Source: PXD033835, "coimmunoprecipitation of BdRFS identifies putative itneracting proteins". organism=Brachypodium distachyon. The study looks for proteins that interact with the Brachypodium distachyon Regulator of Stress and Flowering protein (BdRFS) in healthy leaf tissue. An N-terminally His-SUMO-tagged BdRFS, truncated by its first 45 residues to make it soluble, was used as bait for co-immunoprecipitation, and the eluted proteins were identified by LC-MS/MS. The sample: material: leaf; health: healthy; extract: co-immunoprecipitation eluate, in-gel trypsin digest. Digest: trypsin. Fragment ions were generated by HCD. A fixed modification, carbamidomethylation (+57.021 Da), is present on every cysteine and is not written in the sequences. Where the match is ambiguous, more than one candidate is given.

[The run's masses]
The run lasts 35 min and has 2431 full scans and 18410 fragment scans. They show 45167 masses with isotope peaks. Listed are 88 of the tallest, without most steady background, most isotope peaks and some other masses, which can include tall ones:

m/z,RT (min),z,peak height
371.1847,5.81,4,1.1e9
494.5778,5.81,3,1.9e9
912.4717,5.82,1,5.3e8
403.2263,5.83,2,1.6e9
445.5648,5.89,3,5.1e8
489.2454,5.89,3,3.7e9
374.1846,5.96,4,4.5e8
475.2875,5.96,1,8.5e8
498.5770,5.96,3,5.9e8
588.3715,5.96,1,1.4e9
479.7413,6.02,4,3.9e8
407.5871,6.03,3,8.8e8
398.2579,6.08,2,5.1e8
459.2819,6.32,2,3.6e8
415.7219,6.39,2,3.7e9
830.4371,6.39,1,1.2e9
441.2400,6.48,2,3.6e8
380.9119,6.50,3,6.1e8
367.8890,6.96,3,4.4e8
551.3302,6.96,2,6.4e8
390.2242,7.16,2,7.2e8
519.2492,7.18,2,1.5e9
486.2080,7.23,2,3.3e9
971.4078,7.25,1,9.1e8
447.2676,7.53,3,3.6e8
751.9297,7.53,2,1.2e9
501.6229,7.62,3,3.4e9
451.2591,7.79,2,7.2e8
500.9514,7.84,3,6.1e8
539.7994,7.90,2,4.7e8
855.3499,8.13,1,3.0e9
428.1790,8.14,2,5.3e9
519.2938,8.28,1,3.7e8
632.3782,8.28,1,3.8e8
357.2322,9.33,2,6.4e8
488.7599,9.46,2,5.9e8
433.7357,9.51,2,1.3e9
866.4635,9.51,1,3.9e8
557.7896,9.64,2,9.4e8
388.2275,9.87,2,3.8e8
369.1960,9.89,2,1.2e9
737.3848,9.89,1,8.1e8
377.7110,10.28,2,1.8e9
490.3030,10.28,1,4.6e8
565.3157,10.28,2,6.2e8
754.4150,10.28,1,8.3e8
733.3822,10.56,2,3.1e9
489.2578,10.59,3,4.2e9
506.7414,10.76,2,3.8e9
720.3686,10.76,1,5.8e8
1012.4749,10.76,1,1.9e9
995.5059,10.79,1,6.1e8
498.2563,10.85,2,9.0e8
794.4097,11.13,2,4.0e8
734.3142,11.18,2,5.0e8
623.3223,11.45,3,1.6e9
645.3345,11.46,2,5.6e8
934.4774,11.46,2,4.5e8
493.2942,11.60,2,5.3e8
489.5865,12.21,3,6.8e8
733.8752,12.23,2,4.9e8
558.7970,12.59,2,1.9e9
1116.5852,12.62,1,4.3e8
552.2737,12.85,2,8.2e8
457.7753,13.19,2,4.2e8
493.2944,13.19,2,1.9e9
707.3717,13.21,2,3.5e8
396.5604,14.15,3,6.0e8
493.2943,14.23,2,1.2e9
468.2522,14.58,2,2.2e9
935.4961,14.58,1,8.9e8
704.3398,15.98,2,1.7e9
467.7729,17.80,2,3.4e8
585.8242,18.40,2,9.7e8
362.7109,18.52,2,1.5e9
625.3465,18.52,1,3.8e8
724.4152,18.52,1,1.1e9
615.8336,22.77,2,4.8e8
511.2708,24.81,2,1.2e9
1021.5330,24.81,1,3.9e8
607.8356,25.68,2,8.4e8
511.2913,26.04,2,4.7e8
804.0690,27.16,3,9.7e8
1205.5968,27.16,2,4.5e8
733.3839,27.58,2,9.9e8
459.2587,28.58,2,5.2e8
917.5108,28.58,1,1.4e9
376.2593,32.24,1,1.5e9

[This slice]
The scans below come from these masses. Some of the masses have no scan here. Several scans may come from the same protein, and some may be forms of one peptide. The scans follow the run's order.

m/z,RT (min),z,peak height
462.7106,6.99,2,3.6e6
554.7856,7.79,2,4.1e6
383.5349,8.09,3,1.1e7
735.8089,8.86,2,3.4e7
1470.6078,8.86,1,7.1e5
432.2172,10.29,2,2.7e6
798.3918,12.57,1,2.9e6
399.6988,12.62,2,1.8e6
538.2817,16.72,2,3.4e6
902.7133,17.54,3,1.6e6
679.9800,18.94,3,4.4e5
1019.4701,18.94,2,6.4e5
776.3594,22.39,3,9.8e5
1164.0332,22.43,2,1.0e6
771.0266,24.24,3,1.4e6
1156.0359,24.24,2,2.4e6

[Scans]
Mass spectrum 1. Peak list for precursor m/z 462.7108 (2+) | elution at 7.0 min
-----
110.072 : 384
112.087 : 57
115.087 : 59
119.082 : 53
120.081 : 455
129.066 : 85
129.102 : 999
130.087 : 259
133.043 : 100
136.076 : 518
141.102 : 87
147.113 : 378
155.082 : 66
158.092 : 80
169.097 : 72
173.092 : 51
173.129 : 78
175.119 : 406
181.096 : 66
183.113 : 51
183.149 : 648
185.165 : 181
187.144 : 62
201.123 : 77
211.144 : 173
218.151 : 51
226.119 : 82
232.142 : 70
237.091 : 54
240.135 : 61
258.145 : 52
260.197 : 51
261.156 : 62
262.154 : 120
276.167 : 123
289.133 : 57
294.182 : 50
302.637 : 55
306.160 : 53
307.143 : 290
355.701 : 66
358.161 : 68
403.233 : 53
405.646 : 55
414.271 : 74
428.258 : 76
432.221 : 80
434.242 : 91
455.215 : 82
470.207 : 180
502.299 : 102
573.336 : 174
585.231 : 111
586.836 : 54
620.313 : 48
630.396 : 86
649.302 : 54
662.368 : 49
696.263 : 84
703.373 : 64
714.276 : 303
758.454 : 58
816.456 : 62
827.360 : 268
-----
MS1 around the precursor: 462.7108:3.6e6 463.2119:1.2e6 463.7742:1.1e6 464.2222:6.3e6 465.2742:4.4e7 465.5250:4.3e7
Assigned peaks: y1 +K (147.113), y2 +C (307.143), y3 +Y (470.207), y4 +D (585.231), y5 +E (714.276), y6 +L (827.360), b2 +PL (211.144), b4 +ED (455.215), y1-H2O (129.102), y1-NH3 (130.087), y2-H2O (289.133), y5-H2O (696.263), a2 (183.149), internal LED (358.161), immonium C(cam) (133.043), immonium Y (136.076)
Sequence: PLEDYCK - 0.99
From: Glyceraldehyde-3-phosphate dehydrogenase (LOC100829538, A0A0Q3LKL4)

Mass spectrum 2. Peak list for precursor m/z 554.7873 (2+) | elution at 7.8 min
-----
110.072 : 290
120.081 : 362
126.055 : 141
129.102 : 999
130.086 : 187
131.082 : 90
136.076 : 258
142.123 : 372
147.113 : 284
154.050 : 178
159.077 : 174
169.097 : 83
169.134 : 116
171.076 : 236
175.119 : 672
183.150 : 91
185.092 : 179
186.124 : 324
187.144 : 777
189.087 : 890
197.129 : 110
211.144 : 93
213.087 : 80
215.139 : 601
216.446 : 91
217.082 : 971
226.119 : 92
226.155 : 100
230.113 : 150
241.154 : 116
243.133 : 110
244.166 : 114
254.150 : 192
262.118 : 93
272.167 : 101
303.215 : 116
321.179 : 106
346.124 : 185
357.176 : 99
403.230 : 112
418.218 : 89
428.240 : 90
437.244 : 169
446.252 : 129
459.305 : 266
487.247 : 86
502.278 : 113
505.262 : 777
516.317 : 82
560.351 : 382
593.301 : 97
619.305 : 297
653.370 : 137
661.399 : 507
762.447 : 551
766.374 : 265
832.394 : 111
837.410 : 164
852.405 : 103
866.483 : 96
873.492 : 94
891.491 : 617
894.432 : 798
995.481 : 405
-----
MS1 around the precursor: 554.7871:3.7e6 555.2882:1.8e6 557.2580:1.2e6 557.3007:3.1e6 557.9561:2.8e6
Assigned peaks: y1 +K (147.113), y3 +SS (321.179), y5 +PS (505.262), y6 +N (619.305), y7 +F (766.374), y8 +A (837.410), y9 +G (894.432), y10 +T (995.481), b2 +IT (215.139), y1-H2O (129.102), y1-NH3 (130.086), y5-H2O (487.247), b2-H2O (197.129), b3-H2O (254.150), a2 (187.144), a3 (244.166), internal TGA (230.113), immonium F (120.081)
Sequence: ITGAFNPSSSK - 0.99
From: Aspartyl aminopeptidase (LOC100820851, I1ITE3)

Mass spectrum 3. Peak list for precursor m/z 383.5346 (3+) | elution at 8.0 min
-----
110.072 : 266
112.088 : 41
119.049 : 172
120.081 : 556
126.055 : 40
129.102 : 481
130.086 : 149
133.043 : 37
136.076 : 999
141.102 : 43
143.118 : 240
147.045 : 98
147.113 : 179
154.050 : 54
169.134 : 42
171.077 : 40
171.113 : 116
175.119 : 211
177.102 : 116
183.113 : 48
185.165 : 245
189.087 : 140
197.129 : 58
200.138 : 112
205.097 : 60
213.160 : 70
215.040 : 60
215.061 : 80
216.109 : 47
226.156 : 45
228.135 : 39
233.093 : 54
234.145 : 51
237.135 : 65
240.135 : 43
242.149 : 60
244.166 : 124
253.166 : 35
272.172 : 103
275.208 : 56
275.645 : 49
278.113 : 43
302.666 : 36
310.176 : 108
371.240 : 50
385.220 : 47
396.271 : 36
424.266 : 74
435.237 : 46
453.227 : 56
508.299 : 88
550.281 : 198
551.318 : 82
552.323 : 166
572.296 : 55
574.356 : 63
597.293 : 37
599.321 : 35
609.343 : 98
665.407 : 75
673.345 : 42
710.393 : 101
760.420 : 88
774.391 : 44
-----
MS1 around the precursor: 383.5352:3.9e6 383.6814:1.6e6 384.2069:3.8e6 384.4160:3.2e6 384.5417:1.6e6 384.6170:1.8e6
Assigned peaks: y1 +R (175.119), y3 +LM[Oxidation] (435.237), y4 +H (572.296), y5 +T (673.345), y6 +T (774.391), b2 +VA (171.113), b3 +G (228.135), y3-CH4SO (371.240), y4-CH4SO (508.299), y5-CH4SO (609.343), y6-CH4SO (710.393), a2 (143.118), a3 (200.138), immonium H (110.072), immonium R-NH3 (112.088), immonium F (120.081)
Sequence: VAGFTTHLM[Oxidation]R - 0.99
From: 40S ribosomal protein S17 (LOC100846322, I1I4T0)

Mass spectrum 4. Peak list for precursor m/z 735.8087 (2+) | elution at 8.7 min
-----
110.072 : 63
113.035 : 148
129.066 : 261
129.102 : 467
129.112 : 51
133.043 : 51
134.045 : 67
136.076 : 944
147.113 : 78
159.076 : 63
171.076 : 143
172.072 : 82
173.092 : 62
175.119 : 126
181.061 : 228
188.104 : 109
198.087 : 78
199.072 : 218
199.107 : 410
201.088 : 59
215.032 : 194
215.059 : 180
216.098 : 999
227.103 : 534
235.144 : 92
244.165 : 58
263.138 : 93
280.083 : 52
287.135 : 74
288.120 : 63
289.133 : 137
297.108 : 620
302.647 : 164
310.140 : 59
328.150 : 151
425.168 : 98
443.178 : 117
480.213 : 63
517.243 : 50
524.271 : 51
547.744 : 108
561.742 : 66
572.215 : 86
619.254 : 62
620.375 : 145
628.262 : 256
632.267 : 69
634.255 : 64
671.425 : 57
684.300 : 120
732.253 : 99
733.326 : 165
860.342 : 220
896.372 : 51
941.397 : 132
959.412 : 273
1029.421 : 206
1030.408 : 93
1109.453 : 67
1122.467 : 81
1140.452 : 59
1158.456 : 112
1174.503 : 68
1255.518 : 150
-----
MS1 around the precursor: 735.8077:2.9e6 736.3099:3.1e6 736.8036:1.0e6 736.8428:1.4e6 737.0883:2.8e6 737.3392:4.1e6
Assigned peaks: y1 +D (134.045), y2 +Y (297.108), y4 +KV (524.271), y5 +C (684.300), y8 +TDE (1029.421), y9 +E (1158.456), y10 +P (1255.518), y10^2 (628.262), b2 +TN (216.098), b10 (1174.503), y9-H2O (1140.452), y10-H2O^2 (619.254), b2-H2O (198.087), b2-NH3 (199.072), b4-NH3 (425.168), a2 (188.104), internal PE-CO (199.107), internal PE (227.103), internal VY-CO (235.144), internal VY (263.138), internal CK (289.133), internal PET-H2O (310.140), internal PET (328.150), internal PETD (443.178), internal ECKV (517.243), internal PETDE (572.215), internal PETDEC (732.253), immonium C(cam) (133.043), immonium Y (136.076)
Sequence: TNPETDECKVYD - 0.99
From: Glyceraldehyde-3-phosphate dehydrogenase (LOC100829538, A0A0Q3LKL4)

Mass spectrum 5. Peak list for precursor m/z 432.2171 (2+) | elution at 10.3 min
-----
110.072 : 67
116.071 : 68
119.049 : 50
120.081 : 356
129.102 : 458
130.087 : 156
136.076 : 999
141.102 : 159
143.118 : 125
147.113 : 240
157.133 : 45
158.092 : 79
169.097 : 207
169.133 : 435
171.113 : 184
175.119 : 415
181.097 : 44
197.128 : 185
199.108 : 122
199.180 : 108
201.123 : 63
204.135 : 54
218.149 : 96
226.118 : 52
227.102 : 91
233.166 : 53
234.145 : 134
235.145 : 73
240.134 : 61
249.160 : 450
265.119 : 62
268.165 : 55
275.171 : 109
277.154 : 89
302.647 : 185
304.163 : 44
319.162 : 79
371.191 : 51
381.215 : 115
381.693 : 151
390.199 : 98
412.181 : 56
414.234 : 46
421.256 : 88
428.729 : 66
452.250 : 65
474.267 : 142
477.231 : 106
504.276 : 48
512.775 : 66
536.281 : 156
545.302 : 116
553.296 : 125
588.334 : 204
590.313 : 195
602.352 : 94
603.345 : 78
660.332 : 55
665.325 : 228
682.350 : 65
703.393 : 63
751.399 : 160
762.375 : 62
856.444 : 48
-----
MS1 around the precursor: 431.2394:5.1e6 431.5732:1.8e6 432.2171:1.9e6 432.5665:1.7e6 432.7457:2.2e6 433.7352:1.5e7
Assigned peaks: y1 +R (175.119), y3 +VF (421.256), y4 +D (536.281), y5 +E (665.325), y6 +P (762.375), y6^2 (381.693), b2 +TP (199.108), y1-NH3 (158.092), b2-H2O (181.097), a2 (171.113), immonium F (120.081)
Sequence: TPEDVFR - 0.98
From: PHD finger protein ALFIN-LIKE (LOC100826274, I1ITL3)

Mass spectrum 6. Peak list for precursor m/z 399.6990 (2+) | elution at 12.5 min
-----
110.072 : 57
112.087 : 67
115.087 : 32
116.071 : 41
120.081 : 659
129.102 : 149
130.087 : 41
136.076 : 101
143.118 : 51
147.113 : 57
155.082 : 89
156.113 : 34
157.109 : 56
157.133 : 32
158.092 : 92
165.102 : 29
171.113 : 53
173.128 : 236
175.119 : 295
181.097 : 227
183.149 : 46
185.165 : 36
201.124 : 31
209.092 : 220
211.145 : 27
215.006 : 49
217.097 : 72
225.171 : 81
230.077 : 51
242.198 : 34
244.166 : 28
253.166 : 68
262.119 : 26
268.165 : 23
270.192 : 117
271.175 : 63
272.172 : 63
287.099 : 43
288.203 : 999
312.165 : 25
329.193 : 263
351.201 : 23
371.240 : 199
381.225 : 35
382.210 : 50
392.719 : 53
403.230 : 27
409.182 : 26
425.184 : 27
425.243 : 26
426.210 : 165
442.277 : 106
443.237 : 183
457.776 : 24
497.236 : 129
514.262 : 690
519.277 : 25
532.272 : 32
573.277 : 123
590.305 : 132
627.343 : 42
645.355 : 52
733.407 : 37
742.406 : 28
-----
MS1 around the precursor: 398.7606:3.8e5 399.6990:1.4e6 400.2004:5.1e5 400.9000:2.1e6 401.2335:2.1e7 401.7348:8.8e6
Assigned peaks: y1 +R (175.119), y2 +P (272.172), y3 +G (329.193), y4 +N (443.237), y5 +F (590.305), b2 +[Gln->pyro-Glu]-QP (209.092), y1-H2O (157.109), y1-NH3 (158.092), y3-NH3 (312.165), y4-NH3 (426.210), y5-NH3 (573.277), a2 (181.097), immonium R-NH3 (112.087), immonium F (120.081)
Sequence: [Gln->pyro-Glu]-QPFNGPR - 0.99
From: 40S ribosomal protein S17 (LOC100846322, I1I4T0)

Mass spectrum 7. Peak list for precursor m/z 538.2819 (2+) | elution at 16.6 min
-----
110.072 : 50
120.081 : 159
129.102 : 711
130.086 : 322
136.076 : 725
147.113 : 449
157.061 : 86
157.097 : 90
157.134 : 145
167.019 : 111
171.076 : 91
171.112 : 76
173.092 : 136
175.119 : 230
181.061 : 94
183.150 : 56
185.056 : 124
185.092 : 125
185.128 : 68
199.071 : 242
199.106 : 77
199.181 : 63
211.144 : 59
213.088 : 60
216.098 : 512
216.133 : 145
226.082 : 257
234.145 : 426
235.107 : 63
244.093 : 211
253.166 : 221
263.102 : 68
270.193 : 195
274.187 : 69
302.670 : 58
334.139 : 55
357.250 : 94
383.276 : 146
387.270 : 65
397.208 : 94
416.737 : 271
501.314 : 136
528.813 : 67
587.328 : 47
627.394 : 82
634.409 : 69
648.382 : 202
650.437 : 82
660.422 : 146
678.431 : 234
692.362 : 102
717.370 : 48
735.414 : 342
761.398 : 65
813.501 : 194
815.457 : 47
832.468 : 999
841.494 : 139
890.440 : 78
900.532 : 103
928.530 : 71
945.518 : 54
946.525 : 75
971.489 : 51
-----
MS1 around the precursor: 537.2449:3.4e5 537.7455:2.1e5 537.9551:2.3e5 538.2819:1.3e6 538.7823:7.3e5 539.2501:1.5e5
Assigned peaks: y1 +R (175.119), y2 +V (274.187), y3 +I (387.270), y4 +N (501.314), y5 +F (648.382), y6 +S (735.414), y7 +P (832.468), y7^2 (416.737), b2 +NE (244.093), b2-H2O (226.082), a2 (216.098), immonium F (120.081)
Sequence: NEPSFNIVR - 0.99
From: glutamate synthase (ferredoxin) (LOC100827937, I1GRK9)

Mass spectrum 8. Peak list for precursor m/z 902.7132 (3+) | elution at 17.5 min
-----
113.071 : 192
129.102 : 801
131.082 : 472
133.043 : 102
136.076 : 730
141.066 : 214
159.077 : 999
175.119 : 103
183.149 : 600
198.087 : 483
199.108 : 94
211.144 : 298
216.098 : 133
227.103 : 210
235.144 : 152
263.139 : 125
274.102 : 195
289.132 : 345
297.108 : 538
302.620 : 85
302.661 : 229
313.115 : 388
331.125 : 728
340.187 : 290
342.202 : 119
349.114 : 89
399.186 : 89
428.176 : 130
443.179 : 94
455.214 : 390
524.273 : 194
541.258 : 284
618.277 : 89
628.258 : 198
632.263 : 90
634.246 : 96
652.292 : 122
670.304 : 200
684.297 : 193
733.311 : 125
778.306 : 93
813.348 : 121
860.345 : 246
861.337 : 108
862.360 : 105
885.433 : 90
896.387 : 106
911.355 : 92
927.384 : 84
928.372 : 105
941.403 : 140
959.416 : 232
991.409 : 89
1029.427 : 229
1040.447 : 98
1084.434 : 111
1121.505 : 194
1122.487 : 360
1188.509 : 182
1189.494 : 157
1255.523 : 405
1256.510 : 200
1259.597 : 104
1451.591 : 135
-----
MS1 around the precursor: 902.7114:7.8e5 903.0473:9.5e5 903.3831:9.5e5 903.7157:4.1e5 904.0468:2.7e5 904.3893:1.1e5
Against scan 4, the neutral mass is about 1235.51 Da heavier. The peaks in common include scan 4's y2, y4, y5, y8, y10 and y10^2. Moved by the same mass: that scan's b2 to 1451.591 (b13 here).
Assigned peaks: y2 +YD (297.108), y4 +KV (524.273), y5 +C (684.297), y6 +E (813.348), y7 +D (928.372), y8 +T (1029.427), y10 +PE (1255.523), y10^2 (628.258), y19^2 (1188.509), b2 +GT (159.077), b3 +G (216.098), b4 +D (331.125), b5 +P (428.176), b6 +L (541.258), b7 +E (670.304), b13 (1451.591), y7-NH3 (911.355), b2-H2O (141.066), b3-H2O (198.087), b4-H2O (313.115), b7-H2O (652.292), a2 (131.082), internal PL-CO (183.149), internal PE-CO (199.108), internal PL (211.144), internal PE (227.103), internal VY-CO (235.144), internal VY (263.139), internal TGD (274.102), internal CK (289.132), internal PLE (340.187), internal PETD (443.179), internal DPLE (455.214), internal PLEDY (618.277), internal PLEDYC (778.306), immonium C(cam) (133.043), immonium Y (136.076)
Sequence: GTGDPLEDYCKTNPETDECKVYD - 0.99
From: Glyceraldehyde-3-phosphate dehydrogenase (LOC100829538, A0A0Q3LKL4)

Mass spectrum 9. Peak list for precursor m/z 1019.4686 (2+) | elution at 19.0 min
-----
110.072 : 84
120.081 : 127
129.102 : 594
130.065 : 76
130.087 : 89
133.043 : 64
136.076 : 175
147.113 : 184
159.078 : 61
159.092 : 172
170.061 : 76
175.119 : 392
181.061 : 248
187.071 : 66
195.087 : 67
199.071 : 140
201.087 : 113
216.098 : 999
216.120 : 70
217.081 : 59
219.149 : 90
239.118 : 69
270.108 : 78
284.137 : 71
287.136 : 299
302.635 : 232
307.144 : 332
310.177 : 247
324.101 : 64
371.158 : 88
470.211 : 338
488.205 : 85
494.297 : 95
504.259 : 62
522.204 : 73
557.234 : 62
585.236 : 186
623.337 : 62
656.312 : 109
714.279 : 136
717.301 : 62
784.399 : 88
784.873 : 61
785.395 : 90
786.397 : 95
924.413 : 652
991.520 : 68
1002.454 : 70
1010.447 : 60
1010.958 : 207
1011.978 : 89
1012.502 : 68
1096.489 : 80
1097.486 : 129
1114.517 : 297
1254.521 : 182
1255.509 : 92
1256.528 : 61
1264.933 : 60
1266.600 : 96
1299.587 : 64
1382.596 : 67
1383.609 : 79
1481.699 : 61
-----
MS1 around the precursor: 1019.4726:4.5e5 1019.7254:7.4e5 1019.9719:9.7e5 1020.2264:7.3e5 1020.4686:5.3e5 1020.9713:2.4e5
Compared with scan 1, the neutral mass is about 1113.52 Da heavier. Recurring here: scan 1's y1, y2, y3, y4 and y5.
Assigned peaks: y1 +K (147.113), y2 +C (307.144), y3 +Y (470.211), y4 +D (585.236), y5 +E (714.279), y7 +PL (924.413), y11 (1254.521), y13 +VK (1481.699), b2 +WP (284.137), b5 +GSE (557.234), b6 +V (656.312), b7 +K (784.399), b11 (1114.517), b15^2 (784.873), y1-H2O (129.102), y1-NH3 (130.087), b11-NH3 (1097.486), precursor-H2O^2 (1010.447), precursor-NH3^2 (1010.958), internal GTG (216.098), internal GDP (270.108), internal PGSE (371.158), immonium C(cam) (133.043), immonium Y (136.076), immonium W (159.092)
Sequence: WPGSEVKGTGDPLEDYCK - 0.99
From: Glyceraldehyde-3-phosphate dehydrogenase (LOC100829538, A0A0Q3LKL4)

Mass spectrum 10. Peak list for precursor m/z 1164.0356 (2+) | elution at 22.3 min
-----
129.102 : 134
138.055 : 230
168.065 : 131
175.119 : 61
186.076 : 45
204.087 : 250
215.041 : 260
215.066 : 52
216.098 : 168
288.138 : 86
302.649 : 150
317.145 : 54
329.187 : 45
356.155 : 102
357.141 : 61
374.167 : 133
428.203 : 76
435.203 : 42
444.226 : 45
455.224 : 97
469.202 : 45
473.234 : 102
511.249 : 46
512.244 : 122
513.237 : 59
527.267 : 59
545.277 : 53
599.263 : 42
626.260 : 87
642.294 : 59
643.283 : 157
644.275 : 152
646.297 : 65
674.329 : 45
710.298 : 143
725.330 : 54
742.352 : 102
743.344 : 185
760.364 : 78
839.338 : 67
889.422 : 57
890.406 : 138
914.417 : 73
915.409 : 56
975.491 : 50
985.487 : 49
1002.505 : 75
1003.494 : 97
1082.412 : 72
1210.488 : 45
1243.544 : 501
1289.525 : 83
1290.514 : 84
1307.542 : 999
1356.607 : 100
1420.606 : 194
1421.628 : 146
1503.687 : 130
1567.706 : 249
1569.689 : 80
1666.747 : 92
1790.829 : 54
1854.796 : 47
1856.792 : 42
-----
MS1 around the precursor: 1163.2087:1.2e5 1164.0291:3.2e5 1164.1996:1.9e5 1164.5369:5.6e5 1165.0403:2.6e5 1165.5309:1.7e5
Assigned peaks: y6 (710.298), y7 +E (839.338), y9 +NE (1082.412), y10 +Q (1210.488), y11 +P (1307.542), y12 +L (1420.606), y13 +F (1567.706), y14 +V (1666.747), y16 +GM (1854.796), b2 +TN (216.098), b3 +T (317.145), b4 +G (374.167), b5 +V (473.234), b8 +GMV (760.364), y1-H2O (129.102), y3-H2O (329.187), y11-CH4SO (1243.544), y11-H2O (1289.525), y11-NH3 (1290.514), y13-CH4SO (1503.687), y16-CH4SO (1790.829), b4-H2O (356.155), b4-NH3 (357.141), b5-H2O (455.224), b6-H2O (512.244), b6-NH3 (513.237), b7-H2O (643.283), b7-NH3 (644.275), b8-H2O (742.352), b8-NH3 (743.344), b9-H2O (889.422), b9-NH3 (890.406), b10-H2O (1002.505), b10-NH3 (1003.494), internal VGM (288.138), internal GMVF (435.203), internal PQNE (469.202)
Sequence: TNTGVGMVFLPQNEESM[Oxidation]EEAK - 0.99
From: glutamate synthase (ferredoxin) (LOC100827937, I1GRK9)

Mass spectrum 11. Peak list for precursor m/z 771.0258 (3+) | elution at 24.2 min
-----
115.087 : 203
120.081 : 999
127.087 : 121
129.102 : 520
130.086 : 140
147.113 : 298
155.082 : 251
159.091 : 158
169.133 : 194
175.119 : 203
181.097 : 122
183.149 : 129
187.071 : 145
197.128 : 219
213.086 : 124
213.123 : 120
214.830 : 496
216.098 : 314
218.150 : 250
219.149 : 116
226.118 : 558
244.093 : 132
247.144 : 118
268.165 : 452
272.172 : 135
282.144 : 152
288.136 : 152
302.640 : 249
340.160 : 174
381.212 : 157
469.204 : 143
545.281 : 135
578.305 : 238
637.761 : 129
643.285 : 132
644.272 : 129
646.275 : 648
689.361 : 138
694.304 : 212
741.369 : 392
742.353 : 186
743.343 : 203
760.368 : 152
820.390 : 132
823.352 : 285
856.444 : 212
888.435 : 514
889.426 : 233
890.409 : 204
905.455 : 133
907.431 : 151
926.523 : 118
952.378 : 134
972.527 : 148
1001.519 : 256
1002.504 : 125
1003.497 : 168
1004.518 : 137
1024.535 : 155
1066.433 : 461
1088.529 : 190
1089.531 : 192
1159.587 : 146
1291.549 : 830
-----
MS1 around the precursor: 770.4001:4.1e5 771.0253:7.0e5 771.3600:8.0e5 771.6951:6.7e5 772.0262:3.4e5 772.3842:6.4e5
Compared with scan 10, the neutral mass is about 16.00 Da lighter. Recurring here: that scan's b2 and b8. Moved by the same mass: that scan's y6 to 694.304, y7 to 823.352, y9 to 1066.433, y11 to 1291.549.
Assigned peaks: y1 +K (147.113), y2 +A (218.150), y6 (694.304), y7 +E (823.352), y8 +E (952.378), y9 +N (1066.433), y11 +PQ (1291.549), y11^2 (646.275), b2 +TN (216.098), b8 (760.368), b9 +F (907.431), y1-H2O (129.102), y1-NH3 (130.086), y11-NH3^2 (637.761), b7-H2O (643.285), b7-NH3 (644.272), b8-H2O (742.353), b8-NH3 (743.343), b9-H2O (889.426), b9-NH3 (890.409), b10-H2O (1002.504), b10-NH3 (1003.497), internal VF-CO (219.149), internal PQ (226.118), internal NE (244.093), internal VF (247.144), internal VGM (288.136), internal PQN (340.160), internal PQNE (469.204), immonium F (120.081)
Sequence: TNTGVGMVFLPQNEESMEEAK - 0.99
From: glutamate synthase (ferredoxin) (LOC100827937, I1GRK9)

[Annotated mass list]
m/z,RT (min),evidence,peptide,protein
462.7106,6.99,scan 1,PLEDYCK,Glyceraldehyde-3-phosphate dehydrogenase (A0A0Q3LKL4)
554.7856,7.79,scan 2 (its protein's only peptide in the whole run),ITGAFNPSSSK,Aspartyl aminopeptidase (I1ITE3) (rests on one peptide)
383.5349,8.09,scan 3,VAGFTTHLM[Oxidation]R,40S ribosomal protein S17 (I1I4T0)
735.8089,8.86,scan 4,TNPETDECKVYD,Glyceraldehyde-3-phosphate dehydrogenase (A0A0Q3LKL4)
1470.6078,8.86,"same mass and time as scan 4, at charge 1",TNPETDECKVYD,Glyceraldehyde-3-phosphate dehydrogenase (A0A0Q3LKL4)
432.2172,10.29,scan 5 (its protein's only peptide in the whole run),TPEDVFR,PHD finger protein ALFIN-LIKE (I1ITL3) (rests on one peptide)
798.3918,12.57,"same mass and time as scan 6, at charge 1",[Gln->pyro-Glu]-QPFNGPR,40S ribosomal protein S17 (I1I4T0)
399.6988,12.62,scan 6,[Gln->pyro-Glu]-QPFNGPR,40S ribosomal protein S17 (I1I4T0)
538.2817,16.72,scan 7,NEPSFNIVR,glutamate synthase (ferredoxin) (I1GRK9)
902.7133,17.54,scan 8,GTGDPLEDYCKTNPETDECKVYD,Glyceraldehyde-3-phosphate dehydrogenase (A0A0Q3LKL4)
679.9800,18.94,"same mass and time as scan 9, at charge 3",WPGSEVKGTGDPLEDYCK,Glyceraldehyde-3-phosphate dehydrogenase (A0A0Q3LKL4)
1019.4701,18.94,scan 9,WPGSEVKGTGDPLEDYCK,Glyceraldehyde-3-phosphate dehydrogenase (A0A0Q3LKL4)
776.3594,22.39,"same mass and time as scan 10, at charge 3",TNTGVGMVFLPQNEESM[Oxidation]EEAK,glutamate synthase (ferredoxin) (I1GRK9)
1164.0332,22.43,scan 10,TNTGVGMVFLPQNEESM[Oxidation]EEAK,glutamate synthase (ferredoxin) (I1GRK9)
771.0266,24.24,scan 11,TNTGVGMVFLPQNEESMEEAK,glutamate synthase (ferredoxin) (I1GRK9)
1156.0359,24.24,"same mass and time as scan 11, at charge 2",TNTGVGMVFLPQNEESMEEAK,glutamate synthase (ferredoxin) (I1GRK9)

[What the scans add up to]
- Scans 1, 4, 8 and 9: 4 peptides of Glyceraldehyde-3-phosphate dehydrogenase (LOC100829538, A0A0Q3LKL4). These scans cover residues 417-446 of its 446 residues.
- Scans 3 and 6: 2 peptides of 40S ribosomal protein S17 (LOC100846322, I1I4T0). These scans cover residues 50-59 and 134-140 of its 145 residues.
- Scans 7, 10 and 11: 2 peptides of glutamate synthase (ferredoxin) (LOC100827937, I1GRK9). These scans cover residues 100-108 and 159-179 of its 1608 residues.